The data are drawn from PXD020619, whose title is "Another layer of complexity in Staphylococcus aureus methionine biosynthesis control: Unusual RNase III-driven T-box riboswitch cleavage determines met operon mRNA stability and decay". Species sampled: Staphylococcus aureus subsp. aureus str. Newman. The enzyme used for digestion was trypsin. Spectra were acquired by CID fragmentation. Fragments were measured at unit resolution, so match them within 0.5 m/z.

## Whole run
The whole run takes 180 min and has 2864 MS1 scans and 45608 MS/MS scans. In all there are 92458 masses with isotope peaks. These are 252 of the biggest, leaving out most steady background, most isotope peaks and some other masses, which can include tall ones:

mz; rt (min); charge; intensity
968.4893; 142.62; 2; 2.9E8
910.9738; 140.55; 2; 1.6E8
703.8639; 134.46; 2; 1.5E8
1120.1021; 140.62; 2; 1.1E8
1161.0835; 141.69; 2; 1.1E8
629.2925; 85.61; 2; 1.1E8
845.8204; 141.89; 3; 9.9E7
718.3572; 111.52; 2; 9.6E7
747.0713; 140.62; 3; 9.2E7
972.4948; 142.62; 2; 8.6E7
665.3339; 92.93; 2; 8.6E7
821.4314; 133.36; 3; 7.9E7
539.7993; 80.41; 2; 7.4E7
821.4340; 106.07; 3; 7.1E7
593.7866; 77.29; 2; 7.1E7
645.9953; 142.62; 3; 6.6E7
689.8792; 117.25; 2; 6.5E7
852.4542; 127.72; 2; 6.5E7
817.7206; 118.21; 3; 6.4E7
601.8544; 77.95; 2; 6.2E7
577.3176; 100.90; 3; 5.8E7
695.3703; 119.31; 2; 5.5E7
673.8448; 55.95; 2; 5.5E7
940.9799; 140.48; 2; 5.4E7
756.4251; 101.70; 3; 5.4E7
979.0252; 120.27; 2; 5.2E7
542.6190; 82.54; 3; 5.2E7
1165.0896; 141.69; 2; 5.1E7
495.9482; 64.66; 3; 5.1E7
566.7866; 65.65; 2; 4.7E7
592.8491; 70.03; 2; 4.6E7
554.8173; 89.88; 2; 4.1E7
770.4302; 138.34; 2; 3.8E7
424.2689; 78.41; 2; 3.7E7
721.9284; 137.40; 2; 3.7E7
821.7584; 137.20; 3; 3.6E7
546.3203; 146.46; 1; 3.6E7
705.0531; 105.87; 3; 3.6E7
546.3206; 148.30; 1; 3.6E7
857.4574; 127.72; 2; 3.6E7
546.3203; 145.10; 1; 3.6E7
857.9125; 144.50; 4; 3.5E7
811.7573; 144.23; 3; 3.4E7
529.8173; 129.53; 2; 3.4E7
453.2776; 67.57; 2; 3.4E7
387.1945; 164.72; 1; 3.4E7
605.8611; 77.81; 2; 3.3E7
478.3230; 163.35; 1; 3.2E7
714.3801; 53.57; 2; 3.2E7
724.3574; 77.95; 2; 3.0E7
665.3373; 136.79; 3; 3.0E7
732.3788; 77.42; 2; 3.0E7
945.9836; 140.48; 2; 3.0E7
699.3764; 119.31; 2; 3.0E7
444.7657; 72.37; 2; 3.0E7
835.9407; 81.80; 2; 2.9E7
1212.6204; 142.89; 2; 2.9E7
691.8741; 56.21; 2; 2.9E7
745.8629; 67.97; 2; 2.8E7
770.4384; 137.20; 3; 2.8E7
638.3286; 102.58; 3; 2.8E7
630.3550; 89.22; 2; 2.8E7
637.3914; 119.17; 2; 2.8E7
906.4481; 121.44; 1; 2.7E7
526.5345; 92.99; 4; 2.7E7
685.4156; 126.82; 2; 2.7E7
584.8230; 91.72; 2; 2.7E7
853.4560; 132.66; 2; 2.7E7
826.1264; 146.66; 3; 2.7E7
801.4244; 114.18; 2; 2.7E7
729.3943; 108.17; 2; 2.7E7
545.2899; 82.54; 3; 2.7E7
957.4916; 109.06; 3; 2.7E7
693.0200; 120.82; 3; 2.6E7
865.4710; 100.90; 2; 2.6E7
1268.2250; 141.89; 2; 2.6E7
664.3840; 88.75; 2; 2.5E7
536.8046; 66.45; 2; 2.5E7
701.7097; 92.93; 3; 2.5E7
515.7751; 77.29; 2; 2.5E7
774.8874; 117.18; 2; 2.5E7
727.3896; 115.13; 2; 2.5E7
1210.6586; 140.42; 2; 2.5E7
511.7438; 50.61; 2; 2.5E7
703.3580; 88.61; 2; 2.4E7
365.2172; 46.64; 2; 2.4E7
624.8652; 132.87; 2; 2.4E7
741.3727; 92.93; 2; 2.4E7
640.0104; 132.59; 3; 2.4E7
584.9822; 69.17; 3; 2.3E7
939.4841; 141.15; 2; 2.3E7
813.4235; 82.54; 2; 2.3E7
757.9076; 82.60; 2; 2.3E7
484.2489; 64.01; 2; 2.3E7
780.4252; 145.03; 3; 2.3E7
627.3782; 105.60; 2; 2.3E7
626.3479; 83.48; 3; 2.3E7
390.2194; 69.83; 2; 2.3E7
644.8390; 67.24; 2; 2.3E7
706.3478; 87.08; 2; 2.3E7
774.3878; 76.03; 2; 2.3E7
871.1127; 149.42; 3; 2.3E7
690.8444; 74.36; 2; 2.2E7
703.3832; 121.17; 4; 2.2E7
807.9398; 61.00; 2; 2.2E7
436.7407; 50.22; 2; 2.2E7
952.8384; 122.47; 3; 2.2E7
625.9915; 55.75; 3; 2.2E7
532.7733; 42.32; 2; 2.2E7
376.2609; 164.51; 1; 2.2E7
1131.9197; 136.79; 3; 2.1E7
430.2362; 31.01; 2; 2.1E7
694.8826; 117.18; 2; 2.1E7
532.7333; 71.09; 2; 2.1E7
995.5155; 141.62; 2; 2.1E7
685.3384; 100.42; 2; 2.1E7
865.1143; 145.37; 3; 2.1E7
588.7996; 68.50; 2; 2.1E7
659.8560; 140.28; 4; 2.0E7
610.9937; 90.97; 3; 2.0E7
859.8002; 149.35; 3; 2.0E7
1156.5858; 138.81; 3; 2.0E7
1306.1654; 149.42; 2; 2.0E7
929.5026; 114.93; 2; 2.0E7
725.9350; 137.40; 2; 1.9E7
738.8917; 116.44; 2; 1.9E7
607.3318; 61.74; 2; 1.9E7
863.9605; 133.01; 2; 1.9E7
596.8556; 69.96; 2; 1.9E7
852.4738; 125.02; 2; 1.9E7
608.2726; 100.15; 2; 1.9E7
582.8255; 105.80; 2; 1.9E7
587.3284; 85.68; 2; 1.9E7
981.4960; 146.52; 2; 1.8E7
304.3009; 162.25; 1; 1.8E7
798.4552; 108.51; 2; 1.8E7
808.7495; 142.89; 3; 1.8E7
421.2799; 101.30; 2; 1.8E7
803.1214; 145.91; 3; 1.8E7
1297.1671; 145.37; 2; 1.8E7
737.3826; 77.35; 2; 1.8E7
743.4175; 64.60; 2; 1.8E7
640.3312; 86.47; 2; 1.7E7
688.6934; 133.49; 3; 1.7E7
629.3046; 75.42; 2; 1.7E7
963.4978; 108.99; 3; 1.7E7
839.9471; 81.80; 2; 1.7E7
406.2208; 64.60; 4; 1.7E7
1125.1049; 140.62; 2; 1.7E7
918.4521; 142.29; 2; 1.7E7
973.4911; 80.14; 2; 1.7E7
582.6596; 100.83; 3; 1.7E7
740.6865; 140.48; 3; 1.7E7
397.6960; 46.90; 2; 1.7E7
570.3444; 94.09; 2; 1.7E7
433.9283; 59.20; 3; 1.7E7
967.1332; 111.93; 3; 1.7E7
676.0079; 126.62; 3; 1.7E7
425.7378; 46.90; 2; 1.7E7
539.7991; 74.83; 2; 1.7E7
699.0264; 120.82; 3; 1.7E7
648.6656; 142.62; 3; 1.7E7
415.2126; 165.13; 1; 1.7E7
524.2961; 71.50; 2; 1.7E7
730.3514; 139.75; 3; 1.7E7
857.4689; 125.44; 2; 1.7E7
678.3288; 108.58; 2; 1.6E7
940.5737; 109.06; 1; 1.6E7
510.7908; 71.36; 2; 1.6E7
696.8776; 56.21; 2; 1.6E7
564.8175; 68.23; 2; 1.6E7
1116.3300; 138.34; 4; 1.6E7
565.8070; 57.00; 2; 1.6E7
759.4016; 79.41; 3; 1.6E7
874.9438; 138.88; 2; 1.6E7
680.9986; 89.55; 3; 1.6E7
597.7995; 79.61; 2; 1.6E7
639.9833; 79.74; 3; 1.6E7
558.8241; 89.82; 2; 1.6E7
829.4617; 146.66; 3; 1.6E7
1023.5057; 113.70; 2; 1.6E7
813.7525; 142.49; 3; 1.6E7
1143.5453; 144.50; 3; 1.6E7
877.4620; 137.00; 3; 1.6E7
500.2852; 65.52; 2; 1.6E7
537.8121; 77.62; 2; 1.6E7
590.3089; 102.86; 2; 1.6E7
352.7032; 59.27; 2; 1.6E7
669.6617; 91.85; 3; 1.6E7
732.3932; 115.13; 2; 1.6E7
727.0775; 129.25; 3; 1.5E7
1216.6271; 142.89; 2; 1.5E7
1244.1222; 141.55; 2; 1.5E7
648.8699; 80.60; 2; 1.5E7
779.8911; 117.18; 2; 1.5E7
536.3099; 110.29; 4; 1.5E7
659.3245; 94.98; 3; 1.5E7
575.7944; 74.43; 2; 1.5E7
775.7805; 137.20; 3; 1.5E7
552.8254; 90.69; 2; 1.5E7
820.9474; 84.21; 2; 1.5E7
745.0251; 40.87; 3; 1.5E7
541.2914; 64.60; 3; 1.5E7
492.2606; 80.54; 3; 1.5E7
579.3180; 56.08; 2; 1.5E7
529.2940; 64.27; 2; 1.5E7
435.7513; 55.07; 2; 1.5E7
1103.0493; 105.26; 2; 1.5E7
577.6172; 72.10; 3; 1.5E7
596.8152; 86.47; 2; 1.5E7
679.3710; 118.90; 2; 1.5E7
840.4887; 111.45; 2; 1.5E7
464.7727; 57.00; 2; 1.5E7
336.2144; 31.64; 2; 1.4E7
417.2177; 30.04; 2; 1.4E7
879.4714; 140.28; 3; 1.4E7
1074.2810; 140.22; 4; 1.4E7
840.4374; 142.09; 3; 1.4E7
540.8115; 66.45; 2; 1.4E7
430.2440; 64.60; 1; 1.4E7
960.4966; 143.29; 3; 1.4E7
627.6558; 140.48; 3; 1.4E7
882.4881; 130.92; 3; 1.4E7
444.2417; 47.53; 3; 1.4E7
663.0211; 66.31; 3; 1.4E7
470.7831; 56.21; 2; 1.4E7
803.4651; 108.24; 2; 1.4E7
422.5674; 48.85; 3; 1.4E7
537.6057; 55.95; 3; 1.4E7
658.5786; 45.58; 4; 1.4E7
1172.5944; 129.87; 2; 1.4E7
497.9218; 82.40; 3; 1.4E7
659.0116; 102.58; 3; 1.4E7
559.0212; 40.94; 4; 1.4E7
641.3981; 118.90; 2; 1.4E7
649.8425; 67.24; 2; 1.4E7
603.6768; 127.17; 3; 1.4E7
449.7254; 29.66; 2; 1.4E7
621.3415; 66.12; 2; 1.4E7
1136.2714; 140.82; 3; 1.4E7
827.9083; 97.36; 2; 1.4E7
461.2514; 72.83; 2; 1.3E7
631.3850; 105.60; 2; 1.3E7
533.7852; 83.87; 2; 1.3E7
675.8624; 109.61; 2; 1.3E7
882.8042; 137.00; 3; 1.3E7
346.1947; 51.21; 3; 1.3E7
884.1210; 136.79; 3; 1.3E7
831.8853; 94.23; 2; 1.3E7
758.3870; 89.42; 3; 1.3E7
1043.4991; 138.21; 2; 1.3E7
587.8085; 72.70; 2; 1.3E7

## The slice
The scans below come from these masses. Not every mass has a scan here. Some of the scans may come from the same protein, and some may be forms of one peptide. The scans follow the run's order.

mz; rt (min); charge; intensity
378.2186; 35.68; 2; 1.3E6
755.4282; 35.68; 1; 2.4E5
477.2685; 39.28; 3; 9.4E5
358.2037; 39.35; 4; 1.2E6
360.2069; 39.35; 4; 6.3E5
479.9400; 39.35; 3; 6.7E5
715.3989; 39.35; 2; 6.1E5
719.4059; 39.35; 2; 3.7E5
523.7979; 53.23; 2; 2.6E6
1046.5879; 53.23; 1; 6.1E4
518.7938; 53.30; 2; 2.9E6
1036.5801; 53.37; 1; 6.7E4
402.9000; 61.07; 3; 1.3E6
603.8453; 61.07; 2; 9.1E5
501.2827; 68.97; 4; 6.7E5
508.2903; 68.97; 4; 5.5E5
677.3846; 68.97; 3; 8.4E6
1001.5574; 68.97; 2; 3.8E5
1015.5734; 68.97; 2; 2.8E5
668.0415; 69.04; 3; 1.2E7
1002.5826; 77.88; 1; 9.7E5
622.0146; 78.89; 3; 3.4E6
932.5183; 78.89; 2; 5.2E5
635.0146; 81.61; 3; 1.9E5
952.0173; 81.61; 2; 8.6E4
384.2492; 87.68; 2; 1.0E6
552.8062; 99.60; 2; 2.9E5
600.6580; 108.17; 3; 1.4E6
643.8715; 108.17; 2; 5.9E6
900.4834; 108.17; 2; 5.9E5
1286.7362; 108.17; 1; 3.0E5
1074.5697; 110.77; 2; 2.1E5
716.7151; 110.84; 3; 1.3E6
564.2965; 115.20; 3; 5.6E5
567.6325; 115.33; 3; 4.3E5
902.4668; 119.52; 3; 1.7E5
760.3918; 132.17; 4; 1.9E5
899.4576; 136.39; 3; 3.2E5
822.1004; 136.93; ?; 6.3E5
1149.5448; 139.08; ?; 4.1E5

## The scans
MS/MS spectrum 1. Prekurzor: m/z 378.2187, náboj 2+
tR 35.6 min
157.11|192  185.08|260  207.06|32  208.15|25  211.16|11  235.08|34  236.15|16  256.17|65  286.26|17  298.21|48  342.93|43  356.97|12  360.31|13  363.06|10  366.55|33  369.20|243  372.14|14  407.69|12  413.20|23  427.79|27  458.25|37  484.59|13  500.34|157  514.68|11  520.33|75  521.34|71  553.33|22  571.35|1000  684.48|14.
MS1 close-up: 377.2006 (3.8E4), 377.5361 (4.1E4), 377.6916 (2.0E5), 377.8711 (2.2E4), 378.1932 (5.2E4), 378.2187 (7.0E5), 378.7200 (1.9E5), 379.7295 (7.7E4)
Peaks accounted for: y5 571.35 | y1 or b2 185.08 | precursor-H2O++ 369.20 | a2 157.11 | y4 500.34 | b3 256.17 | y2 298.21 | y6++ 342.93 | b5 458.25 | y3 413.20
Suggested sequence: ALASDLR[Label:13C(6)15N(4)] (confidence 99%)

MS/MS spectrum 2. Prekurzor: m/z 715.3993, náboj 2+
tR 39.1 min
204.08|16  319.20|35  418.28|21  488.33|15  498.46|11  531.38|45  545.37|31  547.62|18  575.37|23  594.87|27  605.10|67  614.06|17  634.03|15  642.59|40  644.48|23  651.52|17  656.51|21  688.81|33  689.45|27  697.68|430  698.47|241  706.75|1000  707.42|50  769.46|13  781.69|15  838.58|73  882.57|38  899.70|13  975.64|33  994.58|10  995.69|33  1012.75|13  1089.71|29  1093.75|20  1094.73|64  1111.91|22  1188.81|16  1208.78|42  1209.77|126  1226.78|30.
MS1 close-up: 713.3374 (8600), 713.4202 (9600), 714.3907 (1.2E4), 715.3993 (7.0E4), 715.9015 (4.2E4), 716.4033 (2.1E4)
Peaks accounted for: precursor-H2O++ 706.75 | b11-NH3 1209.77 | y8 838.58 | b10-NH3 1094.73 | y5 531.38 | b11-H2O 1208.78 | b8-NH3 882.57 | y3 319.20 | y9 975.64 | b9-NH3 995.69 | y10++ 545.37 | b11 1226.78 | y10 1089.71 | y11++ 594.87 | y6 644.48 | b5-NH3 575.37 | b10 1111.91 | y4 418.28 | b10-H2O 1093.75 | b7-NH3 769.46 | b9 1012.75
Suggested sequence: QLVNHGHILVDGK (confidence 99%)

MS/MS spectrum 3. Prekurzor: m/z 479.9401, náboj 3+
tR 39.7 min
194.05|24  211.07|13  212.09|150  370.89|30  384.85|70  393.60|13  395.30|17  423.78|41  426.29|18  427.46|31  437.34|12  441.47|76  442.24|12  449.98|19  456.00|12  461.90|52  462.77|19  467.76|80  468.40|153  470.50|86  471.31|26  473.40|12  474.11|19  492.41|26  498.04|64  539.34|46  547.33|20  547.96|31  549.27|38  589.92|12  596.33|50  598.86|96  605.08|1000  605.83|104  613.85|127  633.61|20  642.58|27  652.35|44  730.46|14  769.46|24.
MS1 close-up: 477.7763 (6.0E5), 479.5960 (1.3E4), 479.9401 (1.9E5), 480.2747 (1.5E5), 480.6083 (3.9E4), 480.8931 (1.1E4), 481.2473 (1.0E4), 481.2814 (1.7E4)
Against scan 2, the neutral mass is about 8.01 Da heavier. Shifted by that mass, divided by the ion's charge: that scan's y5 to 539.34, y6 to 652.35, y10++ to 549.27, y11++ to 598.86.
Peaks accounted for: b11-H2O++ 605.08 | y2 212.09 | b11++ 613.85 | y11++ 598.86 | y5 539.34 | y6 652.35 | y8++ 423.78 | y10++ 549.27 | b12++ 642.58 | y9++ 492.41 | y2-H2O 194.05 | b10-H2O++ 547.33
Suggested sequence: QLVNHGHILVDGK[Label:13C(6)15N(2)] (confidence 99%)

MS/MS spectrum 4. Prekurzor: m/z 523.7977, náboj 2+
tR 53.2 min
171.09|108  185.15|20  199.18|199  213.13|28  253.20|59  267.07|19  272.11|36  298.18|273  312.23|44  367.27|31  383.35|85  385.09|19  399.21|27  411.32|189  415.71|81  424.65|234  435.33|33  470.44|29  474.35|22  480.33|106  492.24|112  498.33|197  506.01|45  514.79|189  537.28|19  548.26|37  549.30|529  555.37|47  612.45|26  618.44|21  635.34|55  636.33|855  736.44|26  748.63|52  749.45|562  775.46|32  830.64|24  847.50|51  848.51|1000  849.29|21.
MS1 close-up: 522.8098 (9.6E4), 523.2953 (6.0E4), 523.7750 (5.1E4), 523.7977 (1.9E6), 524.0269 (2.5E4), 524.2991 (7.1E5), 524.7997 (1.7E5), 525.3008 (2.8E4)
Peaks accounted for: y8 848.51 | y6 636.33 | y7 749.45 | y5 549.30 | b3 298.18 | y8++ 424.65 | b2 199.18 | b5 498.33 | precursor-H2O++ 514.79 | b4 411.32 | y4 492.24 | a2 171.09 | b5-H2O 480.33 | a4 383.35 | y8-H2O++ 415.71 | b6 555.37 | y2 272.11 | y3 435.33 | b8 775.46 | a5 470.44 | b7 612.45 | y6-H2O 618.44 | y1 185.15 | b6-H2O 537.28
Suggested sequence: VVVLSGGYSR[Label:13C(6)15N(4)] (confidence 99%)

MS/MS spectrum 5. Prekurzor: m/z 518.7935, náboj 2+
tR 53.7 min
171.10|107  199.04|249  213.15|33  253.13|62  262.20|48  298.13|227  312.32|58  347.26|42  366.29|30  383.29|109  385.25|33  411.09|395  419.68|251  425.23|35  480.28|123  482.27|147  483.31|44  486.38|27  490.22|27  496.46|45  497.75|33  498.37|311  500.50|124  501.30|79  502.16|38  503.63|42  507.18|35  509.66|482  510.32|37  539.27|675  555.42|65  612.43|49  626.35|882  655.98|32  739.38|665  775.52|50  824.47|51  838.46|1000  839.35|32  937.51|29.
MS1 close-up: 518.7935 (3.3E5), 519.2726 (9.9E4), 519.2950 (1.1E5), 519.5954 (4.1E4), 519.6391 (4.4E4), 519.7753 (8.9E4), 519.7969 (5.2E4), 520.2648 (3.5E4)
Relative to scan 4, this peptide measures about 10.01 Da lighter. The peaks in common include that scan's b2, b3, b5, b6, b7 and b8. Moved by the same mass: scan 4's y2 to 262.20, y3 to 425.23, y4 to 482.27, y5 to 539.27, y6 to 626.35.
Peaks accounted for: y8 838.46 | y6 626.35 | y5 539.27 | y7 739.38 | precursor-H2O++ 509.66 | b5 498.37 | y8++ 419.68 | b2 199.04 | b3 298.13 | y4 482.27 | b5-H2O 480.28 | a4 383.29 | a2 171.10 | b6 555.42 | b8 775.52 | b7 612.43 | y2 262.20 | y4 isotope 483.31 | y3 425.23 | y8 isotope 839.35 | y9 937.51
Suggested sequence: VVVLSGGYSR (confidence 99%)

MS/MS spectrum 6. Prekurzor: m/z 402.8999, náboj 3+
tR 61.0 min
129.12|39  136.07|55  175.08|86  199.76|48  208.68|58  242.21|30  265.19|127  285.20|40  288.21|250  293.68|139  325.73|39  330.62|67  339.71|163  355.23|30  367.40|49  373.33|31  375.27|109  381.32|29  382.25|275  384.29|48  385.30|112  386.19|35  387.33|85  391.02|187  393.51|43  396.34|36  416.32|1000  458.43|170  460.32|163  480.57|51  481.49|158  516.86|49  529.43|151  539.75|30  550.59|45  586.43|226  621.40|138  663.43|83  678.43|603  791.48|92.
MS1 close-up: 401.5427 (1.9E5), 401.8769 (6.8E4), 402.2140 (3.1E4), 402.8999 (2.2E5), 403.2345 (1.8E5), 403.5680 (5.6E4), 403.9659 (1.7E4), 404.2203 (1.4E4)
Peaks accounted for: y3 416.32 | b6 678.43 | y2 288.21 | y5 586.43 | b4 458.43 | b6++ 339.71 | b8++ 460.32 | y4 529.43 | y5++ 293.68 | b5 621.40 | y4++ 265.19 | y6++ 375.27 | b7 791.48 | y1 175.08 | b7-H2O++ 387.33 | y3++ 208.68 | immonium Y 136.07 | b9++ 516.86 | b7++ 396.34 | b2 242.21
Suggested sequence: KLSEYGLQLR (confidence 99%)

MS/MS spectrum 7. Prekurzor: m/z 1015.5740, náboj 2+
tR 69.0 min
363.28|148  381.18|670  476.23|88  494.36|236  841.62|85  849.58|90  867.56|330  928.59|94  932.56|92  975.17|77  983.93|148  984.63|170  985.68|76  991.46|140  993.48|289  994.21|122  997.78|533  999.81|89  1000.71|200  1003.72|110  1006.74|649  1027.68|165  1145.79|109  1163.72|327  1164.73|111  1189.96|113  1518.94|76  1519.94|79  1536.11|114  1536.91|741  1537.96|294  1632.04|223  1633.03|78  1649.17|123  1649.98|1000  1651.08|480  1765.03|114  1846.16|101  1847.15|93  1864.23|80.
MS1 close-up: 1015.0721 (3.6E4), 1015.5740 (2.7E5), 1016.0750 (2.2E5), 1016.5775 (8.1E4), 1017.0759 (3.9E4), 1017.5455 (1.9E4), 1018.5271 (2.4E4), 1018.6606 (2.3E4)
Peaks accounted for: y15 1649.98 | y14 1536.91 | b3 381.18 | precursor-H2O++ 1006.74 | y15 isotope 1651.08 | y8 867.56 | b10 1163.72 | y14 isotope 1537.96 | b4 494.36 | y15-H2O or a15 1632.04 | b9 1027.68 | b3-H2O 363.28 | y16 1765.03 | y11 1189.96 | b10 isotope 1164.73 | y9 1003.72 | b10-H2O 1145.79 | b17 1846.16 | b8 928.59 | b17 isotope 1847.15 | y17++ 932.56 | y8-H2O 849.58 | b4-H2O 476.23 | b7 841.62 | y17 1864.23 | y14-NH3 1519.94
Suggested sequence: R[Label:13C(6)15N(4)]VDIPSYSVK[Label:13C(6)15N(2)]PGQTISVR[Label:13C(6)15N(4)] (confidence 99%)

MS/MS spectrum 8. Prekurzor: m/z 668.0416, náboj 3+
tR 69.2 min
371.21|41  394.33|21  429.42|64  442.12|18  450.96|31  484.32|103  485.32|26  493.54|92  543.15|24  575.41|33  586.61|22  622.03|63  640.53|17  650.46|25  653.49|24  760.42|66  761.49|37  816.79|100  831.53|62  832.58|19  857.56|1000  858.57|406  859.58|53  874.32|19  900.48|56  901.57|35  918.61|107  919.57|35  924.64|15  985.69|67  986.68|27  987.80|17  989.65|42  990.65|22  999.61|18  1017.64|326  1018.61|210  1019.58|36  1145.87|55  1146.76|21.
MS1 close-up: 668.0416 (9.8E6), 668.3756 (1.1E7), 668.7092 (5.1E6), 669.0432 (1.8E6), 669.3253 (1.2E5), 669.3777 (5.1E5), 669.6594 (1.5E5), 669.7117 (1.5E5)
Peaks accounted for: y8 857.56 | y8 isotope 858.57 | b9 1017.64 | b9 isotope 1018.61 | b8 918.61 | b4 484.32 | y15++ 816.79 | y9++ 493.54 | y9 985.69 | y7 760.42 | y8++ 429.42 | b11++ 622.03 | b7 831.53 | b8-H2O 900.48 | b3 371.21 | y7 isotope 761.49 | b8 isotope 919.57 | y5 575.41 | y9 isotope 986.68 | b4 isotope 485.32 | y10++ 543.15 | y11++ 586.61 | b7 isotope 832.58
Suggested sequence: RVDIPSYSVKPGQTISVR (confidence 99%)

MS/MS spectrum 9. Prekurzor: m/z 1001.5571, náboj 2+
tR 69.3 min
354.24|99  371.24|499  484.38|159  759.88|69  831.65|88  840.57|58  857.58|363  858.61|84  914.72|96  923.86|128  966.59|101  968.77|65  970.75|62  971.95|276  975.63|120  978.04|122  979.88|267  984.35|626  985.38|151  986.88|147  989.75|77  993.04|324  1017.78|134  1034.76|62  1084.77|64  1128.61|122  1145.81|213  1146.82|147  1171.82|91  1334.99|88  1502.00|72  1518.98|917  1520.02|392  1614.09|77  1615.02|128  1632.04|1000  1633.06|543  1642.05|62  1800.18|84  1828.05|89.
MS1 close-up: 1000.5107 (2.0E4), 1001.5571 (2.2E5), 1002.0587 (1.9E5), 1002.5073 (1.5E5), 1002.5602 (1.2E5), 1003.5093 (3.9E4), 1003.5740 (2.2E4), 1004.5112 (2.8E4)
The same neutral mass as scan 8, in a different charge state and at about the same time. Shared peaks include that scan's b3, b4, b7, b9 and y8.
Peaks accounted for: y15 1632.04 | y14 1518.98 | y15 isotope 1633.06 | b3 371.24 | y14 isotope 1520.02 | y8 857.58 | precursor-H2O++ 993.04 | b10 1145.81 | b4 484.38 | b10 isotope 1146.82 | b9 1017.78 | y15-NH3 1615.02 | y17++ 923.86 | b3-NH3 354.24 | b17++ or y17-H2O++ 914.72 | y11 1171.82 | b17 1828.05 | y12 1334.99 | b7 831.65 | a17 1800.18 | y8 isotope 858.61 | a9 989.75 | y14-NH3 1502.00 | y14++ 759.88 | y9-NH3 968.77 | y10 1084.77 | b15 1642.05 | y8-NH3 840.57
Suggested sequence: RVDIPSYSVKPGQTISVR (confidence 99%)

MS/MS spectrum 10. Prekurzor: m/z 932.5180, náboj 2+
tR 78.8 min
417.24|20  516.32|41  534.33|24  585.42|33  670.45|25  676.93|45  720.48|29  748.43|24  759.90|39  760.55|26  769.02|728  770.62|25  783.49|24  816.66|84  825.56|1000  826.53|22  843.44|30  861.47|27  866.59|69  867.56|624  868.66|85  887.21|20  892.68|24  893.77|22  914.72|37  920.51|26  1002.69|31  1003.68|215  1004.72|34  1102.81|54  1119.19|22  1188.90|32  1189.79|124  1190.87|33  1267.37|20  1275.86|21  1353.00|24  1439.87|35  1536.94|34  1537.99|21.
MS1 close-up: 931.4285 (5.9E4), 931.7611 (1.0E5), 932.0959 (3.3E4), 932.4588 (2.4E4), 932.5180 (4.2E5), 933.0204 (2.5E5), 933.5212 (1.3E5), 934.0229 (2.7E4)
Relative to scan 7, this peptide measures about 166.11 Da lighter. Recurring here: scan 7's y8, y9, y11 and y14. Moved by the same mass: scan 7's b9 to 861.47 (b8 here).
Peaks accounted for: y15++ 825.56 | y14++ 769.02 | y8 867.56 | y9 1003.68 | y11 1189.79 | y8 isotope 868.66 | y15-H2O++ 816.66 | y10 1102.81 | y12++ 676.93 | y13 1439.87 | y14 1536.94 | y9 isotope 1004.72 | y5 585.42 | y11 isotope 1190.87 | b8-H2O 843.44 | y13++ 720.48 | b8 861.47 | y7 770.62 | y14 isotope 1537.99
Suggested sequence: VDIPSYSVK[Label:13C(6)15N(2)]PGQTISVR[Label:13C(6)15N(4)] (confidence 99%)

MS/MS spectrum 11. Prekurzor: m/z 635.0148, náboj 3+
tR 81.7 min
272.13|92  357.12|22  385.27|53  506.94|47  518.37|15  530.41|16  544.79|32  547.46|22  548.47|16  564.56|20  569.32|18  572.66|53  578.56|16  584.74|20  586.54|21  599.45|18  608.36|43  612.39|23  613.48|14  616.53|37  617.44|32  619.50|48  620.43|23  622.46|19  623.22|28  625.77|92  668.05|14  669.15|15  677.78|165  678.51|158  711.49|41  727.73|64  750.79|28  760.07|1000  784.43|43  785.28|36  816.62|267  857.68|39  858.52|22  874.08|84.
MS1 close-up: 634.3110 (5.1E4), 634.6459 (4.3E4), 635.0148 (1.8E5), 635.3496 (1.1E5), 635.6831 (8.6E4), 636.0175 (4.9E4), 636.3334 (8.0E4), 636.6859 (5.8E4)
Against scan 9, this peptide measures about 99.08 Da lighter. Shared peaks include scan 9's y8 and y14++. Moved by the same mass, divided by the ion's charge: scan 9's b3 to 272.13 (b2 here), b4 to 385.27 (b3 here), y17++ to 874.08 (y16++ here).
Peaks accounted for: y14++ 760.07 | y15++ 816.62 | b2 272.13 | y16++ 874.08 | b3 385.27 | y13++ 711.49 | y8 857.68 | y8 isotope 858.52 | y11++ 586.54
Suggested sequence: [Carbamidomethyl]-VDIPSYSVKPGQTISVR (confidence 85%); other (confidence 15%)

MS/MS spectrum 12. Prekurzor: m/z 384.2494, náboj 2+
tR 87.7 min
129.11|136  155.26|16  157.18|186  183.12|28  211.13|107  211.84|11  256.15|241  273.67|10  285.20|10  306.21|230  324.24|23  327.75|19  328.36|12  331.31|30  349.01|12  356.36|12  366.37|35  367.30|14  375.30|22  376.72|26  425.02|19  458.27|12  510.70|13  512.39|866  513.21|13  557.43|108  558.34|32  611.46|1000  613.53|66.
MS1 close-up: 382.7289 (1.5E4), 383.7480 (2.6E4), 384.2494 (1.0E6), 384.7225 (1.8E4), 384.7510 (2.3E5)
Peaks accounted for: y5 611.46 | y4 512.39 | b3 256.15 | y5++ 306.21 | b2 157.18 | a2 129.11 | b6 613.53 | precursor-H2O++ 375.30 | y4 isotope 513.21
Suggested sequence: GVVPFLK[Label:13C(6)15N(2)] (confidence 95%)

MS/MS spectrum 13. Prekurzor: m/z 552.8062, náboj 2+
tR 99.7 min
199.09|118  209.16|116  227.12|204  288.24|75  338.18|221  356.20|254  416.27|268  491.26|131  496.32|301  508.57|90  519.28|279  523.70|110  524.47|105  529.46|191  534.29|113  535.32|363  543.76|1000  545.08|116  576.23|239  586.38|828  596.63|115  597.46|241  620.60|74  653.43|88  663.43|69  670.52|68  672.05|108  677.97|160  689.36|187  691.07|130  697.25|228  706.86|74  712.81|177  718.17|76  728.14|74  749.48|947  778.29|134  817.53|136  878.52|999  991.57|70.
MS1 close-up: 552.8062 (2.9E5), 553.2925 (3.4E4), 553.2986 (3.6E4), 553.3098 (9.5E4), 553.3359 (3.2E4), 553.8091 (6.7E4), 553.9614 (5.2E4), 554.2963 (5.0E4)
Peaks accounted for: none made
Suggested sequence: no reliable match

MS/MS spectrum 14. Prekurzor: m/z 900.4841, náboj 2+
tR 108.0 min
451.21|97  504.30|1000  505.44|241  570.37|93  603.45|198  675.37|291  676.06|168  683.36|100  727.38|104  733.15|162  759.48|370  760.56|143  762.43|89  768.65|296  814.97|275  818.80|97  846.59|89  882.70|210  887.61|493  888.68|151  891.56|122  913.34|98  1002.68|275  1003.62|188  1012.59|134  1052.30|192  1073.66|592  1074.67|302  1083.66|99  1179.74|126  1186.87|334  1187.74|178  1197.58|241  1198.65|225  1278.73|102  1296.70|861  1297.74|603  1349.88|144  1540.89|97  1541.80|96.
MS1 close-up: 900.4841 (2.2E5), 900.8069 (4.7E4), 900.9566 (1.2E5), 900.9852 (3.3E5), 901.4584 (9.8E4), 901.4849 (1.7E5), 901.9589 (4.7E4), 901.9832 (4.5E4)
Peaks accounted for: y4 504.30 | b12 1296.70 | b12 isotope 1297.74 | y10 1073.66 | y8 887.61 | y7 759.48 | y11 1186.87 | y10 isotope 1074.67 | y14++ 768.65 | y12++ 675.37 | y9 1002.68 | y4 isotope 505.44 | b11 1197.58 | b11 isotope 1198.65 | y5 603.45 | y9 isotope 1003.62 | y11 isotope 1187.74 | y13++ 733.15 | y8 isotope 888.68 | y12 1349.88 | y7 isotope 760.56 | precursor-H2O++ 891.56 | b6 727.38 | b12-H2O 1278.73 | b8 913.34 | b14 1540.89 | b4 451.21 | b14 isotope 1541.80
Suggested sequence: YTADYLADKGVVPFLK (confidence 99%)

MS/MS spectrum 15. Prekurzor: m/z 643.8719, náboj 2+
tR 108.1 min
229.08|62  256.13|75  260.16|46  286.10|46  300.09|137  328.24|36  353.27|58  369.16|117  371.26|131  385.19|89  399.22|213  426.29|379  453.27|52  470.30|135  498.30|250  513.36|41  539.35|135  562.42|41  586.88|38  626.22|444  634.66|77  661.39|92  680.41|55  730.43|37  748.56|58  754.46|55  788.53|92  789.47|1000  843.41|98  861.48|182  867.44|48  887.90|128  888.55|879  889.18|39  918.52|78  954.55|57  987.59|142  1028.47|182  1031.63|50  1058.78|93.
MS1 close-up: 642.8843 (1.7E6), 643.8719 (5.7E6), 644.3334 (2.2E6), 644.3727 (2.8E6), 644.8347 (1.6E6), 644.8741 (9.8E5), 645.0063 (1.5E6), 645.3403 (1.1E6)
Peaks accounted for: y7 789.47 | y8 888.55 | y6 626.22 | y4 426.29 | b5 498.30 | b4 399.22 | b8 861.48 | y9 987.59 | b3 300.09 | a5 470.30 | y5 539.35 | a4 371.26 | y3 369.16 | b8-H2O 843.41 | y10 1058.78 | b6 661.39 | b9 918.52 | y2 256.13 | b2 229.08 | b7 748.56 | b10 1031.63 | b7-H2O 730.43
Suggested sequence: LDAVVYSLGLAR[Label:13C(6)15N(4)] (confidence 99%)

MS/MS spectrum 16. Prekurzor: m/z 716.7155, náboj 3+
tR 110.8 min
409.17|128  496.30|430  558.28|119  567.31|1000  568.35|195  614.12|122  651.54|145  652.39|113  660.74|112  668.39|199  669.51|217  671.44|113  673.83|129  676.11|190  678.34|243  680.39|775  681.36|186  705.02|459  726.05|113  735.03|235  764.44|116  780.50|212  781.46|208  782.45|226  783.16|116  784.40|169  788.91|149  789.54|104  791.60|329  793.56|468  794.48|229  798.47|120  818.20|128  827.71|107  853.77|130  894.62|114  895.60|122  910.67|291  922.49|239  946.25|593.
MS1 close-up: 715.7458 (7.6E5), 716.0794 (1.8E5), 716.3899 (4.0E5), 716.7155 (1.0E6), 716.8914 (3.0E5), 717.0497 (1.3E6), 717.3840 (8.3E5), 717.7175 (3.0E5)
Peaks accounted for: y5 567.31 | y6 680.39 | y17++ 946.25 | y7 793.56 | y4 496.30 | b14++ 791.60 | y16++ 910.67 | b12++ 678.34 | y8 922.49 | b13++ 735.03 | y7 isotope 794.48 | b14-H2O++ 782.45 | b12-H2O++ 669.51 | b6-NH3 668.39 | y5 isotope 568.35 | y12++ 676.11 | y6 isotope 681.36 | y14++ 788.91 | y15++ 853.77 | y3 409.17 | b11++ 614.12 | b7 798.47 | b13-H2O++ 726.05
Suggested sequence: EKANELLKDNAELIASFSR (confidence 99%)

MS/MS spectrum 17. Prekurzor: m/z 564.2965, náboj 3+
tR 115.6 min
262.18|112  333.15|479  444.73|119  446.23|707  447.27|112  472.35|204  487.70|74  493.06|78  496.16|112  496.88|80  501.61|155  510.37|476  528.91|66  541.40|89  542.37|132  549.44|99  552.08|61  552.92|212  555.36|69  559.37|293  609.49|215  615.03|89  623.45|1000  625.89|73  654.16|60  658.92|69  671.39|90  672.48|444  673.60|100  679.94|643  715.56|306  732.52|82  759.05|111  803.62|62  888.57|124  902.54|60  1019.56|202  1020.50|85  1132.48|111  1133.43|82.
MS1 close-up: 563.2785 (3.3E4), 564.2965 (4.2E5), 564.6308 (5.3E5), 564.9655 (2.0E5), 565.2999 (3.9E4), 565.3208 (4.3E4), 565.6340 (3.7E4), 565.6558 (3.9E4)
Peaks accounted for: b11++ 623.45 | y4 446.23 | b12++ 679.94 | y3 333.15 | b9++ 510.37 | y6 672.48 | b13++ 715.56 | y5 559.37 | b9 1019.56 | y5-NH3 542.37 | b8 888.57 | b8++ 444.73 | y2 262.18 | y4 isotope 447.27 | b14++ 759.05 | b10 1132.48 | y6 isotope 673.60 | y5-H2O 541.40 | b9 isotope 1020.50 | b10 isotope 1133.43 | y11++ 625.89 | y7 803.62
Suggested sequence: FGVHGENFMILLASR (confidence 99%)

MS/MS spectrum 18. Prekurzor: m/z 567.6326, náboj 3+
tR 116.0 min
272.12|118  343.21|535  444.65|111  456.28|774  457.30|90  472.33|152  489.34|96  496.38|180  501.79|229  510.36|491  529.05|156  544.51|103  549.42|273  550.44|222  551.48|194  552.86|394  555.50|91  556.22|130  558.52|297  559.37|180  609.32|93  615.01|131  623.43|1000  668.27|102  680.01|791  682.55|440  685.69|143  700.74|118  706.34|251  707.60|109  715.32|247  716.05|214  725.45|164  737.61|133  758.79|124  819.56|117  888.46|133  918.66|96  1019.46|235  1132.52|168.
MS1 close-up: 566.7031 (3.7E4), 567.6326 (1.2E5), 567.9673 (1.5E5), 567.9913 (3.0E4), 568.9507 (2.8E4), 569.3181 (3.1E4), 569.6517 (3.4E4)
Relative to scan 17, this peptide measures about 10.01 Da heavier. Recurring here: that scan's b8++, b9, b9++, b10, b11++, b12++, b13++ and b14++. Moved by the same mass: that scan's y2 to 272.12, y3 to 343.21, y4 to 456.28, y6 to 682.55.
Peaks accounted for: b11++ 623.43 | b12++ 680.01 | y4 456.28 | y3 343.21 | b9++ 510.36 | y6 682.55 | b13-H2O++ 706.34 | b13++ 715.32 | b9 1019.46 | b10 1132.52 | b8 888.46 | b14++ 758.79 | y2 272.12 | b8++ 444.65 | b6-H2O 609.32 | y4 isotope 457.30
Suggested sequence: FGVHGENFMILLASR[Label:13C(6)15N(4)] (confidence 99%)

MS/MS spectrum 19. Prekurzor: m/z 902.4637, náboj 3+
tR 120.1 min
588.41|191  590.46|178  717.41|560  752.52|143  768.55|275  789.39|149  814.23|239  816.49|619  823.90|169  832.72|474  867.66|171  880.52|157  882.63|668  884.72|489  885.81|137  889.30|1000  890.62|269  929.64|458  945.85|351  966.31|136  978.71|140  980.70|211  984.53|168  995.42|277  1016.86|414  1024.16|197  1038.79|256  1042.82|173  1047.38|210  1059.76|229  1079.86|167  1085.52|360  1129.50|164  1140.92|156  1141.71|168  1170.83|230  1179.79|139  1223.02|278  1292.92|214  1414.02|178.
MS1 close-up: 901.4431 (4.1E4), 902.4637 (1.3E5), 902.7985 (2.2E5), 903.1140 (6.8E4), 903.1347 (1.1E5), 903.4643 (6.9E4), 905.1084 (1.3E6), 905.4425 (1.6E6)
Peaks accounted for: b15++ 889.30 | b7 882.63 | y6 816.49 | y5 717.41 | b14++ 832.72 | y7 929.64 | b16++ 945.85 | b20++ 1223.02 | b17++ 995.42 | b13++ 768.55 | y9 1170.83 | b18++ 1059.76 | b11 1292.92 | y4 588.41 | b10++ 590.46 | y11 1414.02 | y8 1042.82 | b6-NH3 752.52 | b10 1179.79
Suggested sequence: [Carbamidomethyl]-LPERSELPAEINEQLIVEYYSR (confidence 50%); other (confidence 50%)

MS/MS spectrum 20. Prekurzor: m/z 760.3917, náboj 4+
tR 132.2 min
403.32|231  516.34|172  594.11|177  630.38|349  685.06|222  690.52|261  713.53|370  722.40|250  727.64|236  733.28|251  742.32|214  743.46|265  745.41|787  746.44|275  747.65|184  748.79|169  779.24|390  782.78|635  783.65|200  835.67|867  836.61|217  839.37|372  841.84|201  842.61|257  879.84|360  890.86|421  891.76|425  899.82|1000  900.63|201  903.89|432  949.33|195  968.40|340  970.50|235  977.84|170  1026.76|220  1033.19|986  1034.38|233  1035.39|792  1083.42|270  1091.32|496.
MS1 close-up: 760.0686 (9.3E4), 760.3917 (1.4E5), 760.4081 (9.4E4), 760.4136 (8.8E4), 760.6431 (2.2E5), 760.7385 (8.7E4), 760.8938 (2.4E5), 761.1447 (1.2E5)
Peaks accounted for: y15++ or y24+++ 899.82 | y14++ 835.67 | y18++ 1035.39 | y6 745.41 | b20++ 1091.32 | y13++ 779.24 | b7 or y12++ 713.53 | y5 630.38 | y6 isotope 746.44 | y18+++ 690.52 | b9 970.50 | y3 403.32 | b14++ 742.32 | b23+++ 841.84 | y16++ 949.33 | y4 516.34 | y17++ 977.84
Suggested sequence: VDKGLAEEQN[Deamidated]GVQLMKPIDNLDNLLDR (confidence 35%); VDKGLAEEQNGVQLMKPIDN[Deamidated]LDNLLDR (confidence 30%); VDKGLAEEQNGVQ[Deamidated]LMKPIDNLDNLLDR (confidence 10%); other (confidence 25%)

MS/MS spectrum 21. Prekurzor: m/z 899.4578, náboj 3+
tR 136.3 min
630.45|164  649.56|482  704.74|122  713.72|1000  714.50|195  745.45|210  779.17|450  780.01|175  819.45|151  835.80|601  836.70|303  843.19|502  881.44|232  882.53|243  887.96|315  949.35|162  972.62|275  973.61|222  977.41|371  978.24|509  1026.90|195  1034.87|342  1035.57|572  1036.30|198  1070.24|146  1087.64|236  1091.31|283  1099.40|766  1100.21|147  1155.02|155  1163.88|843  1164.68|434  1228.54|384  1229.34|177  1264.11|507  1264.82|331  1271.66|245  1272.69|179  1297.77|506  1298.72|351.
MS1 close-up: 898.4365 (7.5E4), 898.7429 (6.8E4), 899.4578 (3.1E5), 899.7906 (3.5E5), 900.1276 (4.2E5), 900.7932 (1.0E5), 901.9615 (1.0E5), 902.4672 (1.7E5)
Peaks accounted for: y12++ 713.72 | y20++ 1163.88 | y19++ 1099.40 | y14++ 835.80 | y22++ 1264.11 | y11 1297.77 | y22+++ 843.19 | y11++ 649.56 | y13++ 779.17 | y21++ 1228.54 | y17++ 977.41 | y11 isotope 1298.72 | b20++ 1091.31 | y8 972.62 | b12 1271.66 | b9-NH3 882.53 | y9 1087.64 | b9-H2O 881.44 | y6 745.45 | b12 isotope 1272.69 | y5 630.45 | y16++ 949.35 | y21+++ 819.45
Suggested sequence: GLAEEQN[Deamidated]GVQLMKPIDNLDNLLDR (confidence 90%)

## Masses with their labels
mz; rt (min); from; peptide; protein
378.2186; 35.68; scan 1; ALASDLR[Label:13C(6)15N(4)]; fda
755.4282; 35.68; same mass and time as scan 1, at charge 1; ALASDLR[Label:13C(6)15N(4)]; fda
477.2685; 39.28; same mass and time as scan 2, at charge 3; QLVNHGHILVDGK; rpsD
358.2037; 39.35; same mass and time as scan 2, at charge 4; QLVNHGHILVDGK; rpsD
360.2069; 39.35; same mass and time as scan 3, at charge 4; QLVNHGHILVDGK[Label:13C(6)15N(2)]; rpsD
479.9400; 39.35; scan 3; QLVNHGHILVDGK[Label:13C(6)15N(2)]; rpsD
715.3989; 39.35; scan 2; QLVNHGHILVDGK; rpsD
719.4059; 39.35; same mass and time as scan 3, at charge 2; QLVNHGHILVDGK[Label:13C(6)15N(2)]; rpsD
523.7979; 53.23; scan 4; VVVLSGGYSR[Label:13C(6)15N(4)]; fda
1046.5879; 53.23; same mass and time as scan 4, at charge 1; VVVLSGGYSR[Label:13C(6)15N(4)]; fda
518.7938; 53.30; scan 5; VVVLSGGYSR; fda
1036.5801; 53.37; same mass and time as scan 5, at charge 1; VVVLSGGYSR; fda
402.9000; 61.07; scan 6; KLSEYGLQLR; rpsD
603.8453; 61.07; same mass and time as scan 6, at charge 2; KLSEYGLQLR; rpsD
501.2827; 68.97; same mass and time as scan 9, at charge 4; RVDIPSYSVKPGQTISVR; rpsD
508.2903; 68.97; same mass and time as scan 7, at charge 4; R[Label:13C(6)15N(4)]VDIPSYSVK[Label:13C(6)15N(2)]PGQTISVR[Label:13C(6)15N(4)]; rpsD
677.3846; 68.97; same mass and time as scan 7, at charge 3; R[Label:13C(6)15N(4)]VDIPSYSVK[Label:13C(6)15N(2)]PGQTISVR[Label:13C(6)15N(4)]; rpsD
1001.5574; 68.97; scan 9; RVDIPSYSVKPGQTISVR; rpsD
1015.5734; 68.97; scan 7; R[Label:13C(6)15N(4)]VDIPSYSVK[Label:13C(6)15N(2)]PGQTISVR[Label:13C(6)15N(4)]; rpsD
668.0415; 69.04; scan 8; RVDIPSYSVKPGQTISVR; rpsD
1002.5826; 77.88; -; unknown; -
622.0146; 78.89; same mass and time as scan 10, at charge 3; VDIPSYSVK[Label:13C(6)15N(2)]PGQTISVR[Label:13C(6)15N(4)]; rpsD
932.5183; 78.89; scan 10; VDIPSYSVK[Label:13C(6)15N(2)]PGQTISVR[Label:13C(6)15N(4)]; rpsD
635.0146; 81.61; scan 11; [Carbamidomethyl]-VDIPSYSVKPGQTISVR; rpsD
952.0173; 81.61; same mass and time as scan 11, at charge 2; [Carbamidomethyl]-VDIPSYSVKPGQTISVR; rpsD
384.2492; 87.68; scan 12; GVVPFLK[Label:13C(6)15N(2)]; fda
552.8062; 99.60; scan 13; unknown; -
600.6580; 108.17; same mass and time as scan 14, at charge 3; YTADYLADKGVVPFLK; fda
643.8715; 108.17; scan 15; LDAVVYSLGLAR[Label:13C(6)15N(4)]; rpsD
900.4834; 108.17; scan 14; YTADYLADKGVVPFLK; fda
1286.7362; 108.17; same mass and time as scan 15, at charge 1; LDAVVYSLGLAR[Label:13C(6)15N(4)]; rpsD
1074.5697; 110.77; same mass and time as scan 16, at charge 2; EKANELLKDNAELIASFSR; fda
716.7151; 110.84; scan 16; EKANELLKDNAELIASFSR; fda
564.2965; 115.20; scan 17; FGVHGENFMILLASR; rpsD
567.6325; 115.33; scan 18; FGVHGENFMILLASR[Label:13C(6)15N(4)]; rpsD
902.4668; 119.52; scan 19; [Carbamidomethyl]-LPERSELPAEINEQLIVEYYSR (uncertain); rpsD, if the peptide is right
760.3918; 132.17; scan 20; VDKGLAEEQN[Deamidated]GVQLMKPIDNLDNLLDR (only a guess); fda, if the peptide is right
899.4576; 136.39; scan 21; GLAEEQN[Deamidated]GVQLMKPIDNLDNLLDR; fda
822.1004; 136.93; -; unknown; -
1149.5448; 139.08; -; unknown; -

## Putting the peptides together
- Scans 1, 4, 5, 12, 14, 16 and 21: 6 peptides of Fructose-bisphosphate aldolase class 1 (fda, A6QK93). These scans cover residues 86-101, 105-128 and 234-269 of its 296 residues. Scan 20 may belong here too.
- Scans 2, 3, 6, 7, 8, 9, 10, 11, 15, 17 and 18: 6 peptides of Small ribosomal subunit protein uS4 (rpsD, A6QHQ3). These scans cover residues 43-52, 79-105 and 112-142 of its 200 residues. Scan 19 may belong here too.